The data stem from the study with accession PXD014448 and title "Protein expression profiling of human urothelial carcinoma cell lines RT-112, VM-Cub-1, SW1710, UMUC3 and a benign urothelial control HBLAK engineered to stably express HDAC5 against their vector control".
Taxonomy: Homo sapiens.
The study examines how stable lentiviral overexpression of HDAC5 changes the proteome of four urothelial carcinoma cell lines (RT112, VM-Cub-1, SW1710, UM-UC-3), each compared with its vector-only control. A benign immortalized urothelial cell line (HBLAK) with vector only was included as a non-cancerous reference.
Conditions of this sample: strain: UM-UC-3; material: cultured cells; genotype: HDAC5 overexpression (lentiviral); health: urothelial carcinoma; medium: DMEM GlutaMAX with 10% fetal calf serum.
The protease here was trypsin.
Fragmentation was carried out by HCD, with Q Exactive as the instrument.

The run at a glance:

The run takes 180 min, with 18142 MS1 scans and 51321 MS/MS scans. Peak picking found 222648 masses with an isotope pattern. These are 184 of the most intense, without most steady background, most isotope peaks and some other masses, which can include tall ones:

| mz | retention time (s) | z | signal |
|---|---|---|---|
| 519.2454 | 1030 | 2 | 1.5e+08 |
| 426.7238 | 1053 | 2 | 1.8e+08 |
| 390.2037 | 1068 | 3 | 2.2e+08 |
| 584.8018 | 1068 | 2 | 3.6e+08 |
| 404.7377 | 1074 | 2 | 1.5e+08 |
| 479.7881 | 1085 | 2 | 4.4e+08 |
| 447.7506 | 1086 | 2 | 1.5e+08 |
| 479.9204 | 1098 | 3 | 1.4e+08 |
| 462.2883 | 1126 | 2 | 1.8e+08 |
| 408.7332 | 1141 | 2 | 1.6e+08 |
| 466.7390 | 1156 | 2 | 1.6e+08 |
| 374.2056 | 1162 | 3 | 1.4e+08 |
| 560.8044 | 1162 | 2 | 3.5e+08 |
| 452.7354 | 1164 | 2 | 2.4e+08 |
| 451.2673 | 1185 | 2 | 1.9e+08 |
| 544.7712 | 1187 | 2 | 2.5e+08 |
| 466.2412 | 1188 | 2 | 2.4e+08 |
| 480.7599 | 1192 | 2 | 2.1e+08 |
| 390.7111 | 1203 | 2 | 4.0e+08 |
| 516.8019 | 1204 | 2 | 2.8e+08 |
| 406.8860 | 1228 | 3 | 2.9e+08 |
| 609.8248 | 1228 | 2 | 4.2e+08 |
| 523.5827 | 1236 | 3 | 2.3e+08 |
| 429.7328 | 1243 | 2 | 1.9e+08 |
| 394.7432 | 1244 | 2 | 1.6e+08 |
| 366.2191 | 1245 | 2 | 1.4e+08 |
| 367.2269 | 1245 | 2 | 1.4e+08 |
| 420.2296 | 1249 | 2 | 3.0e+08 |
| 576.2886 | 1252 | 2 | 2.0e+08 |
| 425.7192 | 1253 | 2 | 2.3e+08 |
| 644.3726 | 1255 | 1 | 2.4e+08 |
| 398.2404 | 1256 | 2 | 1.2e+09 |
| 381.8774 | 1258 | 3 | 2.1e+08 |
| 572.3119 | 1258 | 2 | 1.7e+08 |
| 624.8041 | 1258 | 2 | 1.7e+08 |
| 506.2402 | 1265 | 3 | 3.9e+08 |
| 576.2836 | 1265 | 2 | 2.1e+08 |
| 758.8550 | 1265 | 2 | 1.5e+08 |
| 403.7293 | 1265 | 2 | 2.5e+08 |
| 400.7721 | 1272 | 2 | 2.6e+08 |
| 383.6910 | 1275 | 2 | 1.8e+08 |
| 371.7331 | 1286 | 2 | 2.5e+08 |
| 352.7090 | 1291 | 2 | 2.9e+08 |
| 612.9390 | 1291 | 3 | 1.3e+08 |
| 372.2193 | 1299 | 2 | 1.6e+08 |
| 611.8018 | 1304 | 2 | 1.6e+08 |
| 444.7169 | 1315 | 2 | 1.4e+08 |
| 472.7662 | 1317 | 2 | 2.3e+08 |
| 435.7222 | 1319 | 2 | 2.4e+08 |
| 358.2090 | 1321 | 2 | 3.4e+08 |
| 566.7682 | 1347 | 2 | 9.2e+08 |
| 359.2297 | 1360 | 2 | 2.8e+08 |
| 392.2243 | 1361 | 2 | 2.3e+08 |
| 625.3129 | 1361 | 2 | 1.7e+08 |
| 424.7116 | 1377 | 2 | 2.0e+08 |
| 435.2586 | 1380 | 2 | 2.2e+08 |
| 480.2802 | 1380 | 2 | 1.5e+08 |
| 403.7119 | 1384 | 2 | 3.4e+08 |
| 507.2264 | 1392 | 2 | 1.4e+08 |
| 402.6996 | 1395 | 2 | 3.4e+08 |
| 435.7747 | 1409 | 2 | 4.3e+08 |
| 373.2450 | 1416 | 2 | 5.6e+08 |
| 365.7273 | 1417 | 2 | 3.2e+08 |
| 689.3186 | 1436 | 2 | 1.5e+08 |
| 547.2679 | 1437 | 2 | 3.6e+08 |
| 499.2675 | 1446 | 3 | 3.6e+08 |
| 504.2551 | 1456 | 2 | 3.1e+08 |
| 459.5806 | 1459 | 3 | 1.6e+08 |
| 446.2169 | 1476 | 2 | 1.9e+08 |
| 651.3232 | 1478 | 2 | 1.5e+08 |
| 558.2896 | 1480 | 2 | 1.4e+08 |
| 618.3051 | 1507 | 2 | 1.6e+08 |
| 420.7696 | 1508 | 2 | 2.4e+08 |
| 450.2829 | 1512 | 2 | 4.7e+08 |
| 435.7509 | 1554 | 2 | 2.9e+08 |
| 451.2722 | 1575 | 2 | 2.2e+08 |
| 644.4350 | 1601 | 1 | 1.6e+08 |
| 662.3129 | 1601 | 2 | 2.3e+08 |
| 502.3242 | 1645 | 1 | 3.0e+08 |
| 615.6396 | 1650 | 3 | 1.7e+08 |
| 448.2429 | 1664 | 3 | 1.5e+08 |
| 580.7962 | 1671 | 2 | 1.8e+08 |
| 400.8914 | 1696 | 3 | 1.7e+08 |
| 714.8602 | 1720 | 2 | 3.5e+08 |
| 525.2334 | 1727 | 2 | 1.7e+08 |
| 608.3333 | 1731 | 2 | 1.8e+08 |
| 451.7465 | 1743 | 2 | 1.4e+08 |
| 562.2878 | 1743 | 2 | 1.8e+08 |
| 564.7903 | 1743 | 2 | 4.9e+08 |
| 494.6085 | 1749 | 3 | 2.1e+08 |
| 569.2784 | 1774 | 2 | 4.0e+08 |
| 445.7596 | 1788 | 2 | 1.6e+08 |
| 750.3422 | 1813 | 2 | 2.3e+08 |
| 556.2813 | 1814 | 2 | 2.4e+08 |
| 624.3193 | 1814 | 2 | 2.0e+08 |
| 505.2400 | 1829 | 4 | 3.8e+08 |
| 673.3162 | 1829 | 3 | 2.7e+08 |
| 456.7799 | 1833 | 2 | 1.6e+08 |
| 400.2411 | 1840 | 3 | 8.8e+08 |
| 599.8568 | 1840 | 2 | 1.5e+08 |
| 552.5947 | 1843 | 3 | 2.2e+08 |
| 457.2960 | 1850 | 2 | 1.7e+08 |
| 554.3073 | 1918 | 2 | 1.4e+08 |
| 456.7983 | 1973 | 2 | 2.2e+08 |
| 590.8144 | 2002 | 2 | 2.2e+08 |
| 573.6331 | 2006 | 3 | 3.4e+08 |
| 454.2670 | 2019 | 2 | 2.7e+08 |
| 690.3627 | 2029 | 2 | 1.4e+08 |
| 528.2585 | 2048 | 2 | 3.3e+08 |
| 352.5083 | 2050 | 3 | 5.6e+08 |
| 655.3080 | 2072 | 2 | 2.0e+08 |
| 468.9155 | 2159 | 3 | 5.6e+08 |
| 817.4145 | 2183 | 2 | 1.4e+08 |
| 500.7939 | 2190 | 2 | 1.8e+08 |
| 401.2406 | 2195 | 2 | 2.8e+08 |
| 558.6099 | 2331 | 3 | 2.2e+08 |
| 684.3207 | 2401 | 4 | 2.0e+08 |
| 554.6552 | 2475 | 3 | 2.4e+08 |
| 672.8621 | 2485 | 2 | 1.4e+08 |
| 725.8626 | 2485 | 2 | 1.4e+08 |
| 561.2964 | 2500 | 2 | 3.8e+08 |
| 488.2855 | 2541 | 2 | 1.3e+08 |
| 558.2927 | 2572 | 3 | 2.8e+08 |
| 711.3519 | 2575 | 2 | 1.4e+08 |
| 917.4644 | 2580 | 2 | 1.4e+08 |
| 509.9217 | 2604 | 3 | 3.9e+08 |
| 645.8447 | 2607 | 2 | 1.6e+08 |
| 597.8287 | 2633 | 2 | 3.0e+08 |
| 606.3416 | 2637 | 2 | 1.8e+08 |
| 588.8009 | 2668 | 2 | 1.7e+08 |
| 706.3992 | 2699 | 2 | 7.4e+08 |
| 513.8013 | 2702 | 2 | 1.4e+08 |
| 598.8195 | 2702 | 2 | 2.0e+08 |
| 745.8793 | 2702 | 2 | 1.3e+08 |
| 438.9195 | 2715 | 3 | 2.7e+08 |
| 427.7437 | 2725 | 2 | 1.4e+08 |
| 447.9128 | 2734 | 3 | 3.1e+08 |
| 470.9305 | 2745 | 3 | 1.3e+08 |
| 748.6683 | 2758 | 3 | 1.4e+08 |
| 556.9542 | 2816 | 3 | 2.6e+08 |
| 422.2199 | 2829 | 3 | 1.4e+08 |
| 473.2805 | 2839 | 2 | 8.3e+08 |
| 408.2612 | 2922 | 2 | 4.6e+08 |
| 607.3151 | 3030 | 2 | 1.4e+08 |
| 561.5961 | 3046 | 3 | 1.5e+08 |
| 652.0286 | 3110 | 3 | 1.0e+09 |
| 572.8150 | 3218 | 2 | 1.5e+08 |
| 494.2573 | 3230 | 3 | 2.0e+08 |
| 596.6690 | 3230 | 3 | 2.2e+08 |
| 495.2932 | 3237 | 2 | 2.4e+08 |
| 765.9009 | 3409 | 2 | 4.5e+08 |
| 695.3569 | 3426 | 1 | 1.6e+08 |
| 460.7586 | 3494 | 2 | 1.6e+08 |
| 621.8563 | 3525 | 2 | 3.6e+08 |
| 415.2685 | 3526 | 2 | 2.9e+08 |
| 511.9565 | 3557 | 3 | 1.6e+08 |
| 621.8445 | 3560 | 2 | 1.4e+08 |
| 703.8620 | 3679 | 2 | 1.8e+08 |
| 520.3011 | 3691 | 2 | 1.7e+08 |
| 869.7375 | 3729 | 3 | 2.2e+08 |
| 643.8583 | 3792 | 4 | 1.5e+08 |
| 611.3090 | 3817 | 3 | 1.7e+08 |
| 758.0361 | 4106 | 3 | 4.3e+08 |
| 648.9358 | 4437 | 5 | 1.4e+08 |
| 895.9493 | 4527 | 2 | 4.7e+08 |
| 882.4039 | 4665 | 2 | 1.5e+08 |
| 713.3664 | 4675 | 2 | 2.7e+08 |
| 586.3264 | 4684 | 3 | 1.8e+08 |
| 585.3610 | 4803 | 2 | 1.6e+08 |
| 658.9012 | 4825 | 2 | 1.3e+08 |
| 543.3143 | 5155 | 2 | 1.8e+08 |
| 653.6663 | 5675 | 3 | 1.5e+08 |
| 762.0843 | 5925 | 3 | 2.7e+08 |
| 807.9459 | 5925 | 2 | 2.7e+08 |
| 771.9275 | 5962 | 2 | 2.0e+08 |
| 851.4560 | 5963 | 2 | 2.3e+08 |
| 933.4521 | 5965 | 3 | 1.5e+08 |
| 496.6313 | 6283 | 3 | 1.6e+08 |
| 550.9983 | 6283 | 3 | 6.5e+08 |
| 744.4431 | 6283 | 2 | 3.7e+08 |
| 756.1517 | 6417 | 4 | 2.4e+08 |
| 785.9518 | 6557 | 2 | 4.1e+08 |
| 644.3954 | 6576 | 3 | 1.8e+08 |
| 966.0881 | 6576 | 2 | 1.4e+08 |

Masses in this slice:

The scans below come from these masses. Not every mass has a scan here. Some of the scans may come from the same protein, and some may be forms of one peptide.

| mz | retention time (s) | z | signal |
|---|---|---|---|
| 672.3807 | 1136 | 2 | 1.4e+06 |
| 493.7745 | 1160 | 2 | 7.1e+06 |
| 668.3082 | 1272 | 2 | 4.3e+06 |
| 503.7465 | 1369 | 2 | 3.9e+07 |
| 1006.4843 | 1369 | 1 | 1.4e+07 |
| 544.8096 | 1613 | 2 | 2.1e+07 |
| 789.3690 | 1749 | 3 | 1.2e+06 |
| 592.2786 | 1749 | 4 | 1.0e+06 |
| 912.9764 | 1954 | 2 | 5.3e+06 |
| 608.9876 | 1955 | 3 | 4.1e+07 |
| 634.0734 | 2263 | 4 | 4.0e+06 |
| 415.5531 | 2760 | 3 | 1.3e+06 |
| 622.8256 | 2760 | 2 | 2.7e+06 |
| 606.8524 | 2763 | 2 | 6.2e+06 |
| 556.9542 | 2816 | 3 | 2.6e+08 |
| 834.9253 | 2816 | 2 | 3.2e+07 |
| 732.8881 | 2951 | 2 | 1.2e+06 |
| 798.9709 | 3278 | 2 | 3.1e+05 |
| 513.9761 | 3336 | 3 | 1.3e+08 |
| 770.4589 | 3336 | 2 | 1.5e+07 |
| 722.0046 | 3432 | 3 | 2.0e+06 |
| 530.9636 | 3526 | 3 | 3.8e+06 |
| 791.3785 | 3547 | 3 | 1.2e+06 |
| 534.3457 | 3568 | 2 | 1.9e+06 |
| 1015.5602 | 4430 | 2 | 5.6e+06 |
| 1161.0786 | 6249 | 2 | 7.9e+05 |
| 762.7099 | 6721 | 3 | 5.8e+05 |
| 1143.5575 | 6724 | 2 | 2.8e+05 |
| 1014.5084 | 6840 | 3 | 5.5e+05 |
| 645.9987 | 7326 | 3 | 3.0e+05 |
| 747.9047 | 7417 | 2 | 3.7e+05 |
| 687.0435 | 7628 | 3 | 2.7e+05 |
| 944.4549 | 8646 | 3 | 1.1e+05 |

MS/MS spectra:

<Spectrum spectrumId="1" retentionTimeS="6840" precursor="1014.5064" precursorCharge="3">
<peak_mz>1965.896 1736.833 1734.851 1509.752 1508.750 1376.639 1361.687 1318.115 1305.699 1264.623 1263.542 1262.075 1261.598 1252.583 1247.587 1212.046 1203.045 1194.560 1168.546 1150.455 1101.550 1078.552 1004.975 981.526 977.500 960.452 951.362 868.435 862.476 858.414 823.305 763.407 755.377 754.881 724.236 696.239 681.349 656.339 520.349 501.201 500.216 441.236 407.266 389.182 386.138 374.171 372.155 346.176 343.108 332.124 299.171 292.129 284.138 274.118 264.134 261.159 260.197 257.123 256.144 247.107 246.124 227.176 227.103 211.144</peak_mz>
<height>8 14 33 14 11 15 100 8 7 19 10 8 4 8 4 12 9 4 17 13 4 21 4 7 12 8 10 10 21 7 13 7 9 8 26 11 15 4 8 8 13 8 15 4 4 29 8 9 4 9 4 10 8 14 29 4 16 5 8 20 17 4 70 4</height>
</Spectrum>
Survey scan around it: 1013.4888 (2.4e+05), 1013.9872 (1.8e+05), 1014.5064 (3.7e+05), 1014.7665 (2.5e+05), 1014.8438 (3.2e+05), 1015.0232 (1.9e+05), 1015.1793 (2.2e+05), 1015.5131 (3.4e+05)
Peak assignments: b6 (724.236), b20²⁺ (1168.546), y2 (260.197), y3 (407.266), b12 (1376.639), b7 (823.305), b10 (1150.455), y25³⁺ (977.500), b21²⁺ (1212.046), a6 (696.239), b8 (951.362), b11 (1263.542), b21-H2O²⁺ (1203.045), b23²⁺ (1318.115), b22-H2O²⁺ (1252.583), y4 (520.349), int. VQA (299.171), b22²⁺ (1261.598), b3 (343.108)
Call: [Gln->pyro-Glu]-QAC[Carbamidomethyl]EDHVQAQILPFREDSLDSVLFLK
Confidence: 0.90

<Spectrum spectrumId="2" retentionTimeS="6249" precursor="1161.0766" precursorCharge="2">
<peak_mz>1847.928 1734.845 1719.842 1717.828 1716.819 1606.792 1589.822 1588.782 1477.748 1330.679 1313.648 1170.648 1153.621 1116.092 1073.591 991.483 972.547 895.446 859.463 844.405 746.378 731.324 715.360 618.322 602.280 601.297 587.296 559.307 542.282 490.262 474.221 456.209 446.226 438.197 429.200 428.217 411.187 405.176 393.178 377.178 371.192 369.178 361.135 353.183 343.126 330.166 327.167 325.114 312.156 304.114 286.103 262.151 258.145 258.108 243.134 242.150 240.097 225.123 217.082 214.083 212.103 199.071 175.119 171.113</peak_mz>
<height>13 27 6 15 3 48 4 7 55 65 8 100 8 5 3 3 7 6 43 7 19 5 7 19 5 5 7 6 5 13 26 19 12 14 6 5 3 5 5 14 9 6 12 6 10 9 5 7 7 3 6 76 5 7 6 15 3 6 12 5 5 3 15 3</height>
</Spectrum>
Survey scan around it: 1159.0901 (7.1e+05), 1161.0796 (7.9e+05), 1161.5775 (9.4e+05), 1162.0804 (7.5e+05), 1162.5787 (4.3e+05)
Peak assignments: y10 (1170.648), y2 (262.151), y11 (1330.679), y12 (1477.748), y13 (1606.792), y7 (859.463), y14 (1734.845), b5 (474.221), y5 (618.322), y6 (746.378), b5-H2O (456.209), int. LQ (242.150), y1 (175.119), y14-NH3 (1717.828), y3 (377.178), y15 (1847.928), y4 (490.262), int. SE (217.082), a5 (446.226), int. GSSE (361.135), int. ELQ (371.192), int. SEL (330.166), y10-NH3 (1153.621), y11-NH3 (1313.648), int. QE (258.108), b8 (844.405), y13-H2O (1588.782), b7 (715.360), y8 (972.547), int. SEL-H2O (312.156), int. SSE-H2O (286.103), int. ELQ-H2O (353.183), int. EL-H2O (225.123), int. EL (243.134), b4-H2O (327.167), int. QEF (405.176), y5-NH3 (601.297), b3 (258.145), int. SSE (304.114), y9 (1073.591), b2 (171.113), int. SE-H2O (199.071), int. QE-H2O (240.097)
Call: IGSSELQEFC[Carbamidomethyl]PTILQQLDSR
Confidence: 0.99

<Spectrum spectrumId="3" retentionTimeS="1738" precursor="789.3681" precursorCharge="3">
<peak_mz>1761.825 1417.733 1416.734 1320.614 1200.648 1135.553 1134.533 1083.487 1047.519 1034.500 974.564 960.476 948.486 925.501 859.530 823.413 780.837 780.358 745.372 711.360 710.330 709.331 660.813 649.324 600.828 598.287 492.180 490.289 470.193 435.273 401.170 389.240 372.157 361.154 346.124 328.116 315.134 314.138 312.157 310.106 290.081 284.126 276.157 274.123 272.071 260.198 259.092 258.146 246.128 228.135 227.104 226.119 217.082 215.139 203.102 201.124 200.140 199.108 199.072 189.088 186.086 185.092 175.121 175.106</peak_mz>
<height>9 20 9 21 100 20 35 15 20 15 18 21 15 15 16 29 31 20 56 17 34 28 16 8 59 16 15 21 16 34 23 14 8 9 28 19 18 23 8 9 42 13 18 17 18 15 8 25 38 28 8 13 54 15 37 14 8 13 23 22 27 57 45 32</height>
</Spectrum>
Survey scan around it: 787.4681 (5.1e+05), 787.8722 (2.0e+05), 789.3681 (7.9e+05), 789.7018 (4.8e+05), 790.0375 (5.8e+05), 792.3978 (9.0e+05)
Peak assignments: y10 (1200.648), y10²⁺ (600.828), b2-H2O (185.092), b2 (203.102), a2 (175.106), int. SEE (346.124), y2-H2O (258.146), b3-H2O (314.138), y4 (490.289), int. SEE-H2O (328.116), y8 (974.564), y2 (276.157), int. PEDQK (598.287), int. PEDQ (470.193), y7 (859.530), b4 (492.180), y3 (389.240), y12 (1416.734), y15 (1761.825), int. C[Carbamidomethyl]IS (361.154)
Call: TTEC[Carbamidomethyl]ISEESEPEDQKLTLEK
Confidence: 0.99
Another precursor seems to contribute: C[Carbamidomethyl]PGESSHIC[Carbamidomethyl]DFIR, 2+, precursor 789.34. Ions: y1 (175.121), y3 (435.273), y5 (710.330), y6 (823.413), y7 (960.476), y11 (1320.614)

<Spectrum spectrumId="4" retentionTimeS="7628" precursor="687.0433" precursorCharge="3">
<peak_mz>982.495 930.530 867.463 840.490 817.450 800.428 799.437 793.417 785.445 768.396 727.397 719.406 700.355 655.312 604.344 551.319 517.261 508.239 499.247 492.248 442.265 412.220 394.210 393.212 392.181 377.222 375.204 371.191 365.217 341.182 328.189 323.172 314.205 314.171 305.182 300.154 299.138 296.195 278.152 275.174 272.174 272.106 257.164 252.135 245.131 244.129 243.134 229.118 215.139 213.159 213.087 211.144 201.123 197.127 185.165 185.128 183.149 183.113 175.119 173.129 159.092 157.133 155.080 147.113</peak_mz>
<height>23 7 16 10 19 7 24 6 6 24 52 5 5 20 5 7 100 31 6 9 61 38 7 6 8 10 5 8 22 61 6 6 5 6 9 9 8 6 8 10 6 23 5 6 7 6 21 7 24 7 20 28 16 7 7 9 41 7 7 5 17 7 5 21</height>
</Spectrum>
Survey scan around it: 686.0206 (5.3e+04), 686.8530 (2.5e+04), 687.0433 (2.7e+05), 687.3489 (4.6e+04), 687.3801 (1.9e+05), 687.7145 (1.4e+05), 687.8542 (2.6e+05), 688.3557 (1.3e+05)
Peak assignments: y5 (517.261), int. PDK (341.182), y7 (727.397), int. PDKA (412.220), b7-H2O (799.437), a2 (215.139), b2 (243.134), b7 (817.450), y8 (840.490), y3 (305.182), b3 (371.191), b8 (930.530), int. PLPDK (551.319), b7-NH3 (800.428), y5-H2O (499.247), int. SIL-H2O (296.195), int. QFV (375.204), int. SIL (314.205)
Call: LEQFVSILMASIPLPDKAS
Confidence: 0.90

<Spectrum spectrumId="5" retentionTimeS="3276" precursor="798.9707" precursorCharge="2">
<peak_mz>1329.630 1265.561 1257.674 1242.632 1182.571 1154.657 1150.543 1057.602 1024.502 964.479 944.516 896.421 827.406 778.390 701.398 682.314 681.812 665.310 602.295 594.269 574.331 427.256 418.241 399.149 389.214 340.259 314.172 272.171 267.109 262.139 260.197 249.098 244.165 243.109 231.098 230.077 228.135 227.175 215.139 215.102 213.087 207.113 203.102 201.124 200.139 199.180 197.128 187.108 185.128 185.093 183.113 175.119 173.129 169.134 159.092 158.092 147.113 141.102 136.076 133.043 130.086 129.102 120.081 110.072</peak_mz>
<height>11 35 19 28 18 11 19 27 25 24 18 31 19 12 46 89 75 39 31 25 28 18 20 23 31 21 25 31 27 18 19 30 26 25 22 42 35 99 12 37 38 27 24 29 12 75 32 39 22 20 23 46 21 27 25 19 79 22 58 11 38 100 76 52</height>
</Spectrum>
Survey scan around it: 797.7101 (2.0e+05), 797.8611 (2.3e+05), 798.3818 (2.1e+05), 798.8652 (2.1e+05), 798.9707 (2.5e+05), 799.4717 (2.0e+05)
Peak assignments: y1-H2O (129.102), b2 (227.175), y1 (147.113), a2 (199.180), y2-NH3 (187.108), y1-NH3 (130.086), y4 (389.214), y5 (574.331), y9 (1057.602), int. GQG (243.109), int. LAE (314.172), b3 (340.259), y11 (1257.674), int. LLAE (427.256), y8 (944.516)
Call: ILLAELEQLK[Carbamidomethyl]GQGK
Confidence: 0.75
Next best: another sequence or form (prob. 0.25)

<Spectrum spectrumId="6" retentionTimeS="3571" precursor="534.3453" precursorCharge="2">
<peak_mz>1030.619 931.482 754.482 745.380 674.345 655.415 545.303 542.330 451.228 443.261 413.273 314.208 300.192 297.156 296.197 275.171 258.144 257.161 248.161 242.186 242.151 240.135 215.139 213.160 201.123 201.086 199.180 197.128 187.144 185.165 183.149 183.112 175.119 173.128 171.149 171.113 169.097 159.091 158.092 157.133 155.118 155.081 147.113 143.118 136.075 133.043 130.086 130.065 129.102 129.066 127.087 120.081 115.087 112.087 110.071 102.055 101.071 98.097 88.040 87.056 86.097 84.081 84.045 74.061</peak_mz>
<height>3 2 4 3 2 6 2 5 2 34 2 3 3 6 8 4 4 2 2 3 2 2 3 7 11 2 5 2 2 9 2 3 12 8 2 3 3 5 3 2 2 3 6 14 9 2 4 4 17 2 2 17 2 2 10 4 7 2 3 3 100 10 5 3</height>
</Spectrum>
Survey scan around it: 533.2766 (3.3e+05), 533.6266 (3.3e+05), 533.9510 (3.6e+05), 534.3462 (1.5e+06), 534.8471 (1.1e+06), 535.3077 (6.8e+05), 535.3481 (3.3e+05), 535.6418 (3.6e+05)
Peak assignments: Imm-L/I (86.097), y4 (443.261), y1-H2O (129.102), b2 (201.123), Imm-K-NH3 (84.081), int. LV-CO (185.165), b3-H2O (296.197), a2 (173.128), Imm-Q (101.071), int. LV (213.160), int. PAQ (297.156), y1 (147.113), y6 (655.415), Imm-Q-NH3 (84.045), y5 (542.330), y1-NH3 (130.086), y2 (275.171), y2-NH3 (258.144), y7 (754.482), b2-H2O (183.112), int. SLV (300.192), b3 (314.208), int. PA (169.097), int. VP (197.128), b4 (413.273), y2-H2O (257.161)
Call: LSLVLVPAQK
Confidence: 0.99

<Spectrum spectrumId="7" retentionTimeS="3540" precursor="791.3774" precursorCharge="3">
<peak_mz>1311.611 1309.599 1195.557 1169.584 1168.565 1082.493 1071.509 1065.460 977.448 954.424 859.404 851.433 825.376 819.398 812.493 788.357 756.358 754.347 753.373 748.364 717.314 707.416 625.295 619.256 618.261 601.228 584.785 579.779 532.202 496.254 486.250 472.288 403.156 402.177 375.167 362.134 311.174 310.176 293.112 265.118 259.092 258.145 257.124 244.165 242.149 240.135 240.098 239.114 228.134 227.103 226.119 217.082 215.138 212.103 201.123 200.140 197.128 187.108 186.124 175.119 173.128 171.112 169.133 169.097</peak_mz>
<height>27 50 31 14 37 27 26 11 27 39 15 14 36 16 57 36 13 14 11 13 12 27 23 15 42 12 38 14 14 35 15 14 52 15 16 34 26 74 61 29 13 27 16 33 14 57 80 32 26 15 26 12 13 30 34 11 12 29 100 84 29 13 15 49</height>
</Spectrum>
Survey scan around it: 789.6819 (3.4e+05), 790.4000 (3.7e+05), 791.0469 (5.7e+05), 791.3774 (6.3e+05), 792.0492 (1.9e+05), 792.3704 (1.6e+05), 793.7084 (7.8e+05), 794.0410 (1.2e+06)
Peak assignments: b2-NH3 (240.098), y2 (310.176), int. SVA-H2O (240.135), b3-NH3 (403.156), y10 (1309.599), b5-H2O (618.261), y7 (954.424), y6 (825.376), b7-H2O (788.357), y3 (496.254), b2-H2O (239.114), y9 (1195.557), int. SVA (258.145), y8 (1082.493), y4 (625.295), y13²⁺ (819.398), b2 (257.124), b8-H2O (859.404), b3-H2O (402.177), y5 (754.347), int. VAA (242.149), b4-NH3 (532.202), y11²⁺ (748.364), b6-H2O (717.314), y8-NH3 (1065.460)
Call: QQYESVAAK[Carboxymethyl]NLQEAEEWYK
Confidence: 0.75
Next best: another sequence or form (prob. 0.25)

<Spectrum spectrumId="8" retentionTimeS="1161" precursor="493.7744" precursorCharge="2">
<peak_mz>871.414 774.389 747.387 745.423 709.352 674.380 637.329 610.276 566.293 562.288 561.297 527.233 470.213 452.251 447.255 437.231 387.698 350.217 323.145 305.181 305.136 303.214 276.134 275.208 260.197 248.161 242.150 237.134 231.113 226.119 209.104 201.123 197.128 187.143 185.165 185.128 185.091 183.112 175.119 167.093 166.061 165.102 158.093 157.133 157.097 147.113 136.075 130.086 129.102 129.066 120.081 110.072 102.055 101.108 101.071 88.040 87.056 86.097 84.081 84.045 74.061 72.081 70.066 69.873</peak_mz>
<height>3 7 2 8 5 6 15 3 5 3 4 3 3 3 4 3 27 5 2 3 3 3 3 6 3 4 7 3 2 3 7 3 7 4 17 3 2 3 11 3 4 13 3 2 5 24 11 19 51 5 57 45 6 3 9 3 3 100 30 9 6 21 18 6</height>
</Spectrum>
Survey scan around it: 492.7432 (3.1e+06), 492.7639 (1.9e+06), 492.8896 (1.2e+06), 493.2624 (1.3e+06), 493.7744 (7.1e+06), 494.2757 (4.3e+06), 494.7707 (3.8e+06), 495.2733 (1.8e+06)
Peak assignments: Imm-L/I (86.097), Imm-F (120.081), y1-H2O (129.102), Imm-H (110.072), Imm-K-NH3 (84.081), y7²⁺ (387.698), y1 (147.113), Imm-V (72.081), y1-NH3 (130.086), a2 (185.165), y6 (637.329), y7 (774.389), int. HA (209.104), Imm-T (74.061), y5 (566.293), b3 (350.217), y2 (248.161), y4 (452.251), y3 (305.181), y8²⁺ (437.231), Imm-K (101.108), int. HANF (470.213), int. VH (237.134), Imm-N (87.056), int. HAN (323.145)
Call: LVHANFGTK
Confidence: 0.99

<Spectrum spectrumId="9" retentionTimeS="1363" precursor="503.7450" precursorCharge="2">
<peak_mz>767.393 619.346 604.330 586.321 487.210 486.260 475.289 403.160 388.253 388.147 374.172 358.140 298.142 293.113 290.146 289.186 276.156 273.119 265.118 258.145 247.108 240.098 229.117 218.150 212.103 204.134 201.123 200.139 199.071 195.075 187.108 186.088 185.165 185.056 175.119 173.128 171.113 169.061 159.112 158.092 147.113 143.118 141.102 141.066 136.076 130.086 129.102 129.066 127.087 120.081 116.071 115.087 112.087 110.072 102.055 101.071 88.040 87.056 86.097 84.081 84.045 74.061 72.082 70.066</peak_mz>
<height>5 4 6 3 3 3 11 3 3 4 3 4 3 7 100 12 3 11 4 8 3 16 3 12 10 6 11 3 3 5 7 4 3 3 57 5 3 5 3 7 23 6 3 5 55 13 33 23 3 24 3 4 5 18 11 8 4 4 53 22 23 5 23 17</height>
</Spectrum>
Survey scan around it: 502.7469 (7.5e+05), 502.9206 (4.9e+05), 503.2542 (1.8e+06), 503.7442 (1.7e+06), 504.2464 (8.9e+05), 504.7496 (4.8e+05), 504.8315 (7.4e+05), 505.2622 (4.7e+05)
Peak assignments: Imm-Y (136.076), y1-H2O (129.102), y1 (147.113), Imm-V (72.082), a1 (84.045), Imm-K-NH3 (84.081), b2 (240.098), y1-NH3 (130.086), y3 (289.186), y2 (218.150), Imm-E (102.055), y5 (475.289), y2-NH3 (201.123), a2 (212.103), int. SVA (258.145), Imm-Q (101.071), y6 (604.330), y7 (767.393), b3 (403.160), y2-H2O (200.139), y4 (388.253), y6-H2O (586.321)
Call: [Gln->pyro-Glu]-QQYESVAAK
Confidence: 0.99

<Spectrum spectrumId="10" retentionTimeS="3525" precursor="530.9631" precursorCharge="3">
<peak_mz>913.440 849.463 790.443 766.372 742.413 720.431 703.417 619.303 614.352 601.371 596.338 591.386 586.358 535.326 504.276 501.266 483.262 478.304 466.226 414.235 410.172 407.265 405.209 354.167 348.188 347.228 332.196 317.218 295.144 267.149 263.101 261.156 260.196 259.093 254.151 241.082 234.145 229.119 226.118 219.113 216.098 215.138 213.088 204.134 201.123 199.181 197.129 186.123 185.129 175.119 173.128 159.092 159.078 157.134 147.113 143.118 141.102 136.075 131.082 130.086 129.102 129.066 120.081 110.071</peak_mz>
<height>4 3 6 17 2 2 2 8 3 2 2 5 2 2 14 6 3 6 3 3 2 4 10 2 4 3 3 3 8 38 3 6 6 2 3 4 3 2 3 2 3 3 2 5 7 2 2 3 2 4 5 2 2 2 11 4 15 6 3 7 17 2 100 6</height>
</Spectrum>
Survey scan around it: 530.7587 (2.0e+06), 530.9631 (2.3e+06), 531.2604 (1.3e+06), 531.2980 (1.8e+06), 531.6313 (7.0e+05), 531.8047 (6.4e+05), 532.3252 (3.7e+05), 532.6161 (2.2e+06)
Peak assignments: Imm-F (120.081), y1-H2O (129.102), y1 (147.113), int. SL (201.123), y1-NH3 (130.086), y2 (260.196), y4 (478.304), b4 (501.266), int. SL-CO (173.128), y3²⁺ (204.134), y5 (591.386), y3 (407.265), int. EE-H2O (241.082), b1 (186.123), int. IAF (332.196), y7 (849.463), b3 (414.235), b5 (614.352), b5-H2O (596.338), int. AF (219.113), y6 (720.431), int. IA (185.129), int. EE (259.093), int. VE (229.119), b6 (742.413), int. IA-CO (157.134), a5 (586.358)
Call: [Carbamidomethyl]-KVESLQEEIAFLK
Confidence: 0.75
Next best: K[Carbamidomethyl]VESLQEEIAFLK (prob. 0.10); another sequence or form (prob. 0.15)

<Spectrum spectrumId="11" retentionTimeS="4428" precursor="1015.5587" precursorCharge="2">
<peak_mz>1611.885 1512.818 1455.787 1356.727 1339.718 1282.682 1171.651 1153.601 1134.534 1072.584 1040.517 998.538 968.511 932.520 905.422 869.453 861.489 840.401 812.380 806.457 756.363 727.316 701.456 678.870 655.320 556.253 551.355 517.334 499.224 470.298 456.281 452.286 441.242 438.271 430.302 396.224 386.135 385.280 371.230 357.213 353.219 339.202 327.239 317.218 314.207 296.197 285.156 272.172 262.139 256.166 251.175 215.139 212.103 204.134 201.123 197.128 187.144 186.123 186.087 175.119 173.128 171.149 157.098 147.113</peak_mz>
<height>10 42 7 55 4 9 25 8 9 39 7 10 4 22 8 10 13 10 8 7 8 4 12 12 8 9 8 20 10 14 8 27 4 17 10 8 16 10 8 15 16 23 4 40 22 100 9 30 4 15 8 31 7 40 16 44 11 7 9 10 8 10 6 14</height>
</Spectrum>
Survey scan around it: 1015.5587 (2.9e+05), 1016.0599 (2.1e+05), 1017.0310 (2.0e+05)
Peak assignments: b3-H2O (296.197), b2-H2O (197.128), y2 (204.134), y3 (317.218), b2 (215.139), b5-H2O (452.286), y9 (932.520), b3 (314.207), y5 (517.334), int. TV (201.123), int. VVG (256.166), int. TVVG (357.213), y1 (147.113), b5 (470.298), y8 (861.489), y7 (701.456), a2 (187.144), y4 (430.302), int. VGQ (285.156), int. GQ (186.087), int. TV-CO (173.128), b6-H2O (551.355), int. SILG (371.230), y2-H2O (186.123), int. VG (157.098)
Call: ITVVGVGQVGM[Carbamidomethyl]AC[Carbamidomethyl]AISILGK
Confidence: 0.25
Next best: another sequence or form (prob. 0.75)

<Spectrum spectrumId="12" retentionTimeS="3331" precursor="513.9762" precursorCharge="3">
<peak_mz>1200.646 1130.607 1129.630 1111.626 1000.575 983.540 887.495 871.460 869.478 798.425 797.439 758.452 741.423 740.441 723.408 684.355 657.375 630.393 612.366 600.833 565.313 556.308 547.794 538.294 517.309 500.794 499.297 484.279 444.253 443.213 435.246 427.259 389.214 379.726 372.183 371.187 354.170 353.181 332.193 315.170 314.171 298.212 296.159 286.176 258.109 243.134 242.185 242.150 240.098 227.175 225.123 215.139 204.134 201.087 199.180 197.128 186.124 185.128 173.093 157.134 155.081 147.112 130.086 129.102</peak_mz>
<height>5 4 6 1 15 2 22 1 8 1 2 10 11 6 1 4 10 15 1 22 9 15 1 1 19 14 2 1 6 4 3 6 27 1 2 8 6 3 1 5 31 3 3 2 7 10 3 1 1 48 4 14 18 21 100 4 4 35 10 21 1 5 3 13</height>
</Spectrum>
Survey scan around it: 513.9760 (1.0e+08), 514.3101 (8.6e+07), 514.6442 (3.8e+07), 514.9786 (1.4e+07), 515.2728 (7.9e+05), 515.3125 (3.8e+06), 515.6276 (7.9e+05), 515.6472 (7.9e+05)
Peak assignments: a2 (199.180), b2 (227.175), int. LA (185.128), int. LAE (314.171), y4 (389.214), y11²⁺ (600.833), y8 (887.495), int. AE (201.087), int. LA-CO (157.134), y5 (517.309), y2 (204.134), y6 (630.393), y9 (1000.575), y10-H2O²⁺ (556.308), int. EL-CO (215.139), y9²⁺ (500.794), y1-H2O (129.102), y7-NH3 (741.423), y12²⁺ (657.375), int. EL (243.134), int. AE-CO (173.093), y7 (758.452), y10²⁺ (565.313), y8-H2O (869.478), int. EQ (258.109), y8²⁺ (444.253), y10 (1129.630), y1 (147.112), y3-NH3 (315.170), int. EL-H2O (225.123), y2-H2O (186.124), int. AELE (443.213), int. LK (242.185), y8-H2O²⁺ (435.246), int. LLA (298.212), y1-NH3 (130.086), int. LAE-H2O (296.159), y4-NH3 (372.183), y7²⁺ (379.726), int. QL (242.150), int. EQ-H2O (240.098), y3 (332.193), int. LEQL (484.279)
Call: ILLAELEQLKGQGK
Confidence: 0.99

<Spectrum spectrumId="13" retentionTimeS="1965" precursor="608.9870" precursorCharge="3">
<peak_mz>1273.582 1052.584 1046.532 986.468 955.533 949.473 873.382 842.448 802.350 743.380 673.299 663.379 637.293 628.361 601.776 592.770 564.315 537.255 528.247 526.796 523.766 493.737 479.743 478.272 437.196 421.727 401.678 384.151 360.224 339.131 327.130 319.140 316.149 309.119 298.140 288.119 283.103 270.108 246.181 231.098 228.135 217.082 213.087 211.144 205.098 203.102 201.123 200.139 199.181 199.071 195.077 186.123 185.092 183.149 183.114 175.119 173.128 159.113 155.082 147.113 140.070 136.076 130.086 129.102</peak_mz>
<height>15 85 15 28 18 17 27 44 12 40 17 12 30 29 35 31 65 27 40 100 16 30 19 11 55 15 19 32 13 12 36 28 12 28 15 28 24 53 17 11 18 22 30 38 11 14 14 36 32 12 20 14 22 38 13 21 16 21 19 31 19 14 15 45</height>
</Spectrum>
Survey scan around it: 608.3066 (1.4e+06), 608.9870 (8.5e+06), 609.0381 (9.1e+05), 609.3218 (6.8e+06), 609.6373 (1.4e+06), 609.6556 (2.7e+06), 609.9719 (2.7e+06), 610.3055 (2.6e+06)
Peak assignments: y9²⁺ (526.796), y9 (1052.584), y7 (842.448), y6 (743.380), b3-H2O (327.130), b2-H2O (213.087), y1 (175.119), y8 (955.533), y7²⁺ (421.727), int. LDS-H2O (298.140), a2 (203.102), int. LDS (316.149), y8²⁺ (478.272), b2 (231.098)
Call: ETNLDSLPLVDTHSKR
Confidence: 0.90

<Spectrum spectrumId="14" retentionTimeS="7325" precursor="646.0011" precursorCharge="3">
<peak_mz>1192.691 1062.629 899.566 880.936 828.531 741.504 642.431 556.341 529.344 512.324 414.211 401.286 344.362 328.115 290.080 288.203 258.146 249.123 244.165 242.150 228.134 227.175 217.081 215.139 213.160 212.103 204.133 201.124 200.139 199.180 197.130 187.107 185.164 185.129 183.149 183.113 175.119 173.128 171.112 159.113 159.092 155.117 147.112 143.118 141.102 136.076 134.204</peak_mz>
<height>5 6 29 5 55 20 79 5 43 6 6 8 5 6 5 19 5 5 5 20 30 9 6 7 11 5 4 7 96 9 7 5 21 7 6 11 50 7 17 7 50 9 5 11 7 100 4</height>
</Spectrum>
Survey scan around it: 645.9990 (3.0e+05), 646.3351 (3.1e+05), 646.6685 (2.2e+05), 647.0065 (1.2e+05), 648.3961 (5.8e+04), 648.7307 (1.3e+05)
Peak assignments: Imm-Y (136.076), a2 (200.139), y5 (642.431), y7 (828.531), y1 (175.119), Imm-W (159.092), y4 (529.344), b2 (228.134), y8 (899.566), int. VL-CO (185.164), y6 (741.504), int. LQ (242.150), y2 (288.203), int. VL (213.160), int. LL-CO (199.180), int. LL (227.175), y3 (401.286), int. SV-CO (159.113), y9 (1062.629), y4-NH3 (512.324), b3 (414.211), int. SE (217.081), int. ASV (258.146), int. SV (187.107)
Call: NIWDSEEYASVLQLLR
Confidence: 0.99

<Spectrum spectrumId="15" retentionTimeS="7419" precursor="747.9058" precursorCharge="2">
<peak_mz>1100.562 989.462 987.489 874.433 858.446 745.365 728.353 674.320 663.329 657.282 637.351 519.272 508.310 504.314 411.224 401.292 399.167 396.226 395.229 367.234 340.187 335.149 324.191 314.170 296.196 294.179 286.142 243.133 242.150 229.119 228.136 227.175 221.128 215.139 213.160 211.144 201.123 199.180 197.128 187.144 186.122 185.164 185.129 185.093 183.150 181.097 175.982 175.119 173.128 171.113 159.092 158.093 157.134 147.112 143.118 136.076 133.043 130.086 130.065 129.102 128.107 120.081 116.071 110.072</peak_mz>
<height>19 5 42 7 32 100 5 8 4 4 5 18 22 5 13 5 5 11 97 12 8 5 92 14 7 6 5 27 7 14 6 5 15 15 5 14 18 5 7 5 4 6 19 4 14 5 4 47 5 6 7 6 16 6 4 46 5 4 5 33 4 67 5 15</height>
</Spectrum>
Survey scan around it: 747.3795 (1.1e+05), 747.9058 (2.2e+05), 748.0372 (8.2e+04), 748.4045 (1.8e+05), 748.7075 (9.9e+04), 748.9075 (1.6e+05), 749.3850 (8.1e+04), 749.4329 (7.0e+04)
Peak assignments: y6 (745.365), b4 (395.229), b3 (324.191), y1 (175.119), y8 (987.489), y7 (858.446), int. LE (243.133), b5 (508.310), int. LA (185.129), y9 (1100.562), y4 (519.272), int. LA-CO (157.134), int. LE-CO (215.139), int. LP-CO (183.150), int. LP (211.144), int. ALE (314.170), int. LPEA (411.224), a4 (367.234), int. ELP (340.187), a3 (296.196), y1-NH3 (158.093), int. VL-CO (185.164), y2 (335.149), b6 (637.351), int. VL (213.160), Imm-C(cam) (133.043)
Call: [Gln->pyro-Glu]-QVLALELPEALC[Carbamidomethyl]R
Confidence: 0.99

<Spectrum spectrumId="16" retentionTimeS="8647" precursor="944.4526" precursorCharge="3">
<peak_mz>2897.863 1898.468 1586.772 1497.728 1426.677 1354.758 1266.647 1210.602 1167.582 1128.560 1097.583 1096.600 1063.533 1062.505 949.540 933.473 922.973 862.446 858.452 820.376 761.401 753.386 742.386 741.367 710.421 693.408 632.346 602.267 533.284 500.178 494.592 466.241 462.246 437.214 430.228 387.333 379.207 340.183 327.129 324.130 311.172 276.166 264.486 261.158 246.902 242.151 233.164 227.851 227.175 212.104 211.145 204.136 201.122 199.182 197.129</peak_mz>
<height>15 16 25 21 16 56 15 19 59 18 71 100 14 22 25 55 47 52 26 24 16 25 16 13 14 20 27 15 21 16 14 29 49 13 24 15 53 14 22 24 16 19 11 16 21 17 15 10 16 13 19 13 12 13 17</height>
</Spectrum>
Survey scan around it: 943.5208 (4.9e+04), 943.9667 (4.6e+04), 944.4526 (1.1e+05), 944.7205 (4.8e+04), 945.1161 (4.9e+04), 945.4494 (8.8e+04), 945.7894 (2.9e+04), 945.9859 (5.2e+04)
Peak assignments: y10 (1167.582), y8 (933.473), y7 (862.446), y3 (462.246), y5 (632.346), b3 (324.130), y13 (1497.728), y4 (533.284), y2 (276.166), y6 (761.401), y12 (1426.677), b11-H2O²⁺ (602.267), y11 (1266.647), b4 (437.214)
Call: DHAIAATFFSC[Carbamidomethyl]IAC[Carbamidomethyl]VAYATEVAWTR
Confidence: 0.99

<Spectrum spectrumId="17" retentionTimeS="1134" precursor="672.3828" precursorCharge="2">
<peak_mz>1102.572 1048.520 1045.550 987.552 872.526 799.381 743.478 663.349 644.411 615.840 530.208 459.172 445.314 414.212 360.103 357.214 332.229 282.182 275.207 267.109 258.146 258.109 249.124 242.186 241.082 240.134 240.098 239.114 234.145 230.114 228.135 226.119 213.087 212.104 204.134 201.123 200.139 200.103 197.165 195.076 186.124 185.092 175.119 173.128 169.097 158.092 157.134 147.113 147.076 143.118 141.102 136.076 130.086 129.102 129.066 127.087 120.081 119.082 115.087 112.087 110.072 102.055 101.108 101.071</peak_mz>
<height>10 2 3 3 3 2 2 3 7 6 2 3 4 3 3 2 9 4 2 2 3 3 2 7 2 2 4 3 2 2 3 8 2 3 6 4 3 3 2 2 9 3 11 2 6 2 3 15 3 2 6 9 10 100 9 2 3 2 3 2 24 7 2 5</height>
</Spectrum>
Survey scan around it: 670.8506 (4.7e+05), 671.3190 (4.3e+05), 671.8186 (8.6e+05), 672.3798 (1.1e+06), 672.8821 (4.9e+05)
Peak assignments: y1-H2O (129.102), y1 (147.113), y9 (1102.572), y1-NH3 (130.086), y2 (332.229), b2 (242.186), Imm-E (102.055), y5 (644.411), y10²⁺ (615.840), Imm-Q (101.071), y3 (445.314), y8 (987.552), int. DDEV (459.172), int. DDE (360.103), y7 (872.526), y6 (743.478), b3 (357.214), Imm-K (101.108)
Call: LKDDEVAQLK[Carbamidomethyl]K
Confidence: 0.75
Next best: another sequence or form (prob. 0.25)

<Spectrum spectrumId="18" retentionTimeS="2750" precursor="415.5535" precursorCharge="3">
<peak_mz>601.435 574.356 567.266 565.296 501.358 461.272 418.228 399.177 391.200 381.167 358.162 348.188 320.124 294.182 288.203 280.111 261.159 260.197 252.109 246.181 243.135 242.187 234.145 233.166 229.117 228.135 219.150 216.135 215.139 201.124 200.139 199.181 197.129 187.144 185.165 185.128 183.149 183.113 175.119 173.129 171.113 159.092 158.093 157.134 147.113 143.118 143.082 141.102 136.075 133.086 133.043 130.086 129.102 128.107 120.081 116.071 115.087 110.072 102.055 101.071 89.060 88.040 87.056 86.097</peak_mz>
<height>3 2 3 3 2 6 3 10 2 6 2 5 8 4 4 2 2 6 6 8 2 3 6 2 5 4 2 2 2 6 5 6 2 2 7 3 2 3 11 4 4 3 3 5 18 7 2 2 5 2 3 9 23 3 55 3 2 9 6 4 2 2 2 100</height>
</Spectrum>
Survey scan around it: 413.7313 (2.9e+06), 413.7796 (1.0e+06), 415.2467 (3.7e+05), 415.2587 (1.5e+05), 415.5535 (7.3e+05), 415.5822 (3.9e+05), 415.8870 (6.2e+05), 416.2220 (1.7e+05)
Peak assignments: Imm-L/I (86.097), Imm-F (120.081), y1-H2O (129.102), y1 (147.113), b3 (399.177), Imm-H (110.072), y1-NH3 (130.086), int. FGD (320.124), y2 (246.181), b2 (252.109), b3-H2O (381.167), int. AL-CO (157.134), y5 (565.296), b5 (567.266), y4 (418.228), int. AL (185.128), int. LF-CO (233.166), int. LF (261.159), Imm-D (88.040), Imm-N (87.056)
Call: HNFPALFGDVK
Confidence: 0.99

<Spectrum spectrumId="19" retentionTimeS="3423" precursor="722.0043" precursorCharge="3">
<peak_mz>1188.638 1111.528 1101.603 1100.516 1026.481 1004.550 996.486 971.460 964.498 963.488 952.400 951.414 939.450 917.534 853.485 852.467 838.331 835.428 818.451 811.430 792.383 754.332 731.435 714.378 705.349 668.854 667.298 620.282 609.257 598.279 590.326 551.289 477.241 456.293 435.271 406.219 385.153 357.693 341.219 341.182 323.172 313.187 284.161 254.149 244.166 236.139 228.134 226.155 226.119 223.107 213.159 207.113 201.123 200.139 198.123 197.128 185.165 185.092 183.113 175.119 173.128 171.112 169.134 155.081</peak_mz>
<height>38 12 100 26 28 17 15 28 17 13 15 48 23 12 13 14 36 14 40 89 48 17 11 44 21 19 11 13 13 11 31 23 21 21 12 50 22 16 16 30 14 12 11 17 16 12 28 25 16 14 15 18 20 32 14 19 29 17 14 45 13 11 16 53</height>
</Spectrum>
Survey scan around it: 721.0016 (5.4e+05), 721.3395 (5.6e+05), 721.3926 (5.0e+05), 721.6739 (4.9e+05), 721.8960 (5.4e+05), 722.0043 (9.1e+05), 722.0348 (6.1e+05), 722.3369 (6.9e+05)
Peak assignments: y7 (811.430), y7²⁺ (406.219), b8 (951.414), y1 (175.119), y6 (714.378), b7 (838.331), y8 (971.460), int. NLL (341.219), y6²⁺ (357.693), b5 (609.257)
Call: NDIHEDNLLEC[Carbamidomethyl]PPEELAR
Confidence: 0.90
Another precursor seems to contribute: GPVSPSVSFQPLAR, 2+, precursor 721.39. Ions: b2 (155.081), b3 (254.149), b4 (341.182), y4 (456.293), y7 (818.451), y9 (1004.550), y10 (1101.603), y11 (1188.638)

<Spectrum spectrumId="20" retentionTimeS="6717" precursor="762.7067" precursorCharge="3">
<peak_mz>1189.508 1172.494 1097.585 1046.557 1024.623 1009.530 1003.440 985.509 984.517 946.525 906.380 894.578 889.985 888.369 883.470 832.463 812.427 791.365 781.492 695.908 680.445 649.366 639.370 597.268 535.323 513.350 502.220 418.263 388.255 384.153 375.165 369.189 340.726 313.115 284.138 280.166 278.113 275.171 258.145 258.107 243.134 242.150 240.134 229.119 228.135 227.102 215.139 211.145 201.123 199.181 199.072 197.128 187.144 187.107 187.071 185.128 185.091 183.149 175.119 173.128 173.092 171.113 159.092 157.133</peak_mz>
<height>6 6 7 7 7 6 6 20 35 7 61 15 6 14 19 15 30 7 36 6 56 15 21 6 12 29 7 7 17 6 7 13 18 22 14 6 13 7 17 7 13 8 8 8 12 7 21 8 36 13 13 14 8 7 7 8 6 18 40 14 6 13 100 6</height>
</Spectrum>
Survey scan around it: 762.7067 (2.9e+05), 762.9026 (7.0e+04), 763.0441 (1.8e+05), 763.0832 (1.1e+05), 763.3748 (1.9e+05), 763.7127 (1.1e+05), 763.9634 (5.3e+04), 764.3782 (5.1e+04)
Peak assignments: Imm-W (159.092), b8 (906.380), y8 (984.517), y6 (812.427), y7 (883.470), a2 (183.149), y2-NH3 (258.145), y3 (388.255), y5 (649.366), b8-H2O (888.369), y4 (535.323), b2 (211.145), y2 (275.171), y9 (1097.585), int. PYN (375.165), b7 (791.365), b10-NH3 (1172.494), b10 (1189.508), b9 (1003.440)
Call: LPYNTSDDPWLTAYNFLQK
Confidence: 0.99

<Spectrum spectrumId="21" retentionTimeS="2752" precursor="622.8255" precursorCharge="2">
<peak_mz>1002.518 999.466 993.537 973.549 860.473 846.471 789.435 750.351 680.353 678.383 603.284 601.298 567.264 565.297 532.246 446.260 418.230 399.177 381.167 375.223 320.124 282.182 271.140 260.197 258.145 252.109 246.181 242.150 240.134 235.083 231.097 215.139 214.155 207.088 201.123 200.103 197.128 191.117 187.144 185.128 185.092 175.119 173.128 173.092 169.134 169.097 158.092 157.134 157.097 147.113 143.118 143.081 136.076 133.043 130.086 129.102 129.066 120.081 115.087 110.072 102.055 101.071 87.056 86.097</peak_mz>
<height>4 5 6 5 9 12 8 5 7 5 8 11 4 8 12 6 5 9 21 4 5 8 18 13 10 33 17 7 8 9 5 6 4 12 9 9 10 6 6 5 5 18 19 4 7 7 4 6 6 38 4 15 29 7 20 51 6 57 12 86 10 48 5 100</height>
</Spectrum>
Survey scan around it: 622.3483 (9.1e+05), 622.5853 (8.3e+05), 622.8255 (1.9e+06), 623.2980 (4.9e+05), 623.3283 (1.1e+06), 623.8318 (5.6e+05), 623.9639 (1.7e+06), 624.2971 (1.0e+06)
Same neutral mass as scan 18, in a different charge state and at about the same time. Recurring here: scan 18's b2, b3, b5, y1, y2, y4 and y5.
Peak assignments: Imm-L/I (86.097), Imm-H (110.072), Imm-F (120.081), y1-H2O (129.102), y1 (147.113), b2 (252.109), b3-H2O (381.167), y1-NH3 (130.086), y2 (246.181), y8 (846.471), int. PALFGD (601.298), b2-NH3 (235.083), b3 (399.177), int. PAL (282.182), y5 (565.297), int. PA (169.097), b6 (680.353), y9 (993.537), int. AL-CO (157.134), y4 (418.230), int. AL (185.128), int. FGD (320.124), b9 (999.466), y6 (678.383), Imm-N (87.056), b5 (567.264)
Call: HNFPALFGDVK
Confidence: 0.99

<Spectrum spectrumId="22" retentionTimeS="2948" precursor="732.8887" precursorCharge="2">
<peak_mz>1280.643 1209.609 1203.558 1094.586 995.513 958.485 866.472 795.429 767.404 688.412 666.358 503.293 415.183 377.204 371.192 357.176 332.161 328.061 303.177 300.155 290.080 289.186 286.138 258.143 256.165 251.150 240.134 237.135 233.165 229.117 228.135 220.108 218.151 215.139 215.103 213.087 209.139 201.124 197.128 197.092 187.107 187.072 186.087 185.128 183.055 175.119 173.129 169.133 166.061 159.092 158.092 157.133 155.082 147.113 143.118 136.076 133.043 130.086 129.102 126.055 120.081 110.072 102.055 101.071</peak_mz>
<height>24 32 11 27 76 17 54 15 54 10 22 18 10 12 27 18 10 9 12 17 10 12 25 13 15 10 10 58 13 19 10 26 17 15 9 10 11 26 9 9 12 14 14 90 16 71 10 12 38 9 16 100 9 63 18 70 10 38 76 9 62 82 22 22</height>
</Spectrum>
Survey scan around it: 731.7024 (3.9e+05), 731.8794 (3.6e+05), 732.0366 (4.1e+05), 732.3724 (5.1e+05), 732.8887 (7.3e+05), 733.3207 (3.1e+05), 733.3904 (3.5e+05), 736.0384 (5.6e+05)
Peak assignments: a2 (157.133), b2 (185.128), y8 (995.513), y1 (175.119), Imm-Y (136.076), y7 (866.472), y6 (767.404), y10 (1209.609), b4 (371.192), y9 (1094.586), int. VT (201.124), int. ADV (286.138), y11 (1280.643), Imm-Q (101.071), y5 (666.358), Imm-E (102.055), int. VE (229.117), y4 (503.293), int. LAD (300.155), y1-NH3 (158.092), b3 (256.165), int. AD (187.072), int. DV-CO (187.107), y2 (303.177), int. VT-CO (173.129), int. ADVE (415.183), int. VQ (228.135), int. DV (215.103)
Call: ALADVEVTYTVQR
Confidence: 0.99

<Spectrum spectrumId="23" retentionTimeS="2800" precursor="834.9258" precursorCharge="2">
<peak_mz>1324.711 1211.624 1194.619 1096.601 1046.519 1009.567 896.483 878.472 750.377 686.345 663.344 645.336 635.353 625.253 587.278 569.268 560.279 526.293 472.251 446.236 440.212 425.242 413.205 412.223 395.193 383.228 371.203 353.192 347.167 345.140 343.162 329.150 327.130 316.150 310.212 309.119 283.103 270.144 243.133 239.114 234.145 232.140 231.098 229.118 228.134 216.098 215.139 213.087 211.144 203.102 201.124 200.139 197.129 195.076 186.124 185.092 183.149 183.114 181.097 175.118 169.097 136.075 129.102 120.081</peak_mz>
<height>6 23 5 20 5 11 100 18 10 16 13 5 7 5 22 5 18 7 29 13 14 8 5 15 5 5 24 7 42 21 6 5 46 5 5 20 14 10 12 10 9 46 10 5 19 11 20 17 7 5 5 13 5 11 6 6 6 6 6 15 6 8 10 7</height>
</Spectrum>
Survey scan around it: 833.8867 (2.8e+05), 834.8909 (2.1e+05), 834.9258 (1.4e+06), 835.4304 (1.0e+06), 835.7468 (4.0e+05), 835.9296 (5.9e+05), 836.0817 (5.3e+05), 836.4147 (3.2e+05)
Relative to scan 13, the neutral mass is about 156.10 Da lighter. Shared peaks include scan 13's b2. Moved by the same mass: that scan's y6 to 587.278 (y5 here), y7 to 686.345 (y6 here), y9 to 896.483 (y8 here).
Peak assignments: y8 (896.483), b3-H2O (327.130), y4 (472.251), y3 (371.203), y11 (1211.624), y5 (587.278), b3 (345.140), y10 (1096.601), int. NL (228.134), y8-H2O (878.472), b2-H2O (213.087), y6 (686.345), b4-H2O (440.212), int. NL-CO (200.139), int. PLVDTH (663.344), int. TN (216.098), y9 (1009.567), y1-H2O (129.102), b2 (231.098), int. TH (239.114), y2 (234.145), int. PLVD (425.242), int. LP (211.144), y3-H2O (353.192), int. SL-H2O (183.114), int. LP-CO (183.149), int. NLD (343.162), y12 (1324.711), a2 (203.102), int. LD (229.118), int. DSLP (413.205), int. SL (201.124), y5-H2O (569.268), int. PLV (310.212), int. LDS (316.150)
Call: ETNLDSLPLVDTHSK
Confidence: 0.99

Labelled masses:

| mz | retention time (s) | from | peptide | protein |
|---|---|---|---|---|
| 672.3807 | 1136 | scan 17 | LKDDEVAQLK[Carbamidomethyl]K (uncertain) | LDHB, if the peptide is right |
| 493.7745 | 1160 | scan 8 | LVHANFGTK | TFRC |
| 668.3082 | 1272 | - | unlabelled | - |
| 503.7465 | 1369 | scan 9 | [Gln->pyro-Glu]-QQYESVAAK | VIM |
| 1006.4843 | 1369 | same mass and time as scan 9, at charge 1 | [Gln->pyro-Glu]-QQYESVAAK | VIM |
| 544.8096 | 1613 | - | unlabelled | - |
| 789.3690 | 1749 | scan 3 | TTEC[Carbamidomethyl]ISEESEPEDQKLTLEK | GRPEL2 |
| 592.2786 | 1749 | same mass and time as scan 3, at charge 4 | TTEC[Carbamidomethyl]ISEESEPEDQKLTLEK | GRPEL2 |
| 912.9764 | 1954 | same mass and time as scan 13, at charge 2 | ETNLDSLPLVDTHSKR | VIM |
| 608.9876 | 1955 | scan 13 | ETNLDSLPLVDTHSKR | VIM |
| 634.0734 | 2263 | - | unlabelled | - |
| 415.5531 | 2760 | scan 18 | HNFPALFGDVK | UPP1 |
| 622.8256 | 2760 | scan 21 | HNFPALFGDVK | UPP1 |
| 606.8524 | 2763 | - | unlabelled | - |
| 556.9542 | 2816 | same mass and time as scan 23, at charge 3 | ETNLDSLPLVDTHSK | VIM |
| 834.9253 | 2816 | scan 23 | ETNLDSLPLVDTHSK | VIM |
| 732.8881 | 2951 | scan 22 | ALADVEVTYTVQR | THOP1 |
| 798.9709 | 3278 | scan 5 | ILLAELEQLK[Carbamidomethyl]GQGK (uncertain) | VIM, if the peptide is right |
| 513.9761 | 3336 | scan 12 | ILLAELEQLKGQGK | VIM |
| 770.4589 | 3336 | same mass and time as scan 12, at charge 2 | ILLAELEQLKGQGK | VIM |
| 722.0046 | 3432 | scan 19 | NDIHEDNLLEC[Carbamidomethyl]PPEELAR | HLTF |
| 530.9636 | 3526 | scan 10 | [Carbamidomethyl]-KVESLQEEIAFLK (site uncertain) | VIM |
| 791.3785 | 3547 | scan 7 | QQYESVAAK[Carboxymethyl]NLQEAEEWYK (uncertain) | VIM, if the peptide is right |
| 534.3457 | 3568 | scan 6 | LSLVLVPAQK | CDCP1 |
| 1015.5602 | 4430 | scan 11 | ITVVGVGQVGM[Carbamidomethyl]AC[Carbamidomethyl]AISILGK (only a guess) | LDHB, if the peptide is right |
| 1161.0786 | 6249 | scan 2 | IGSSELQEFC[Carbamidomethyl]PTILQQLDSR | SLC39A14 |
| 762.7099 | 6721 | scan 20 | LPYNTSDDPWLTAYNFLQK | PLAA |
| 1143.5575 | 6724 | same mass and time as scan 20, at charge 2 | LPYNTSDDPWLTAYNFLQK | PLAA |
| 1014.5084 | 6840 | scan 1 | [Gln->pyro-Glu]-QAC[Carbamidomethyl]EDHVQAQILPFREDSLDSVLFLK | CUL4A |
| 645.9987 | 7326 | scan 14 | NIWDSEEYASVLQLLR | ORC3 |
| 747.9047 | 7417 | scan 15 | [Gln->pyro-Glu]-QVLALELPEALC[Carbamidomethyl]R | PDF |
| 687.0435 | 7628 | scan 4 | LEQFVSILMASIPLPDKAS | PNP |
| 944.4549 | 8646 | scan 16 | DHAIAATFFSC[Carbamidomethyl]IAC[Carbamidomethyl]VAYATEVAWTR | MYADM |

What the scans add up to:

- Scans 9, 10, 12, 13 and 23: 5 peptides of Vimentin (VIM, P08670). These scans cover residues 130-143, 223-235, 274-282 and 425-440 of its 466 residues. Scans 5 and 7 may belong here too.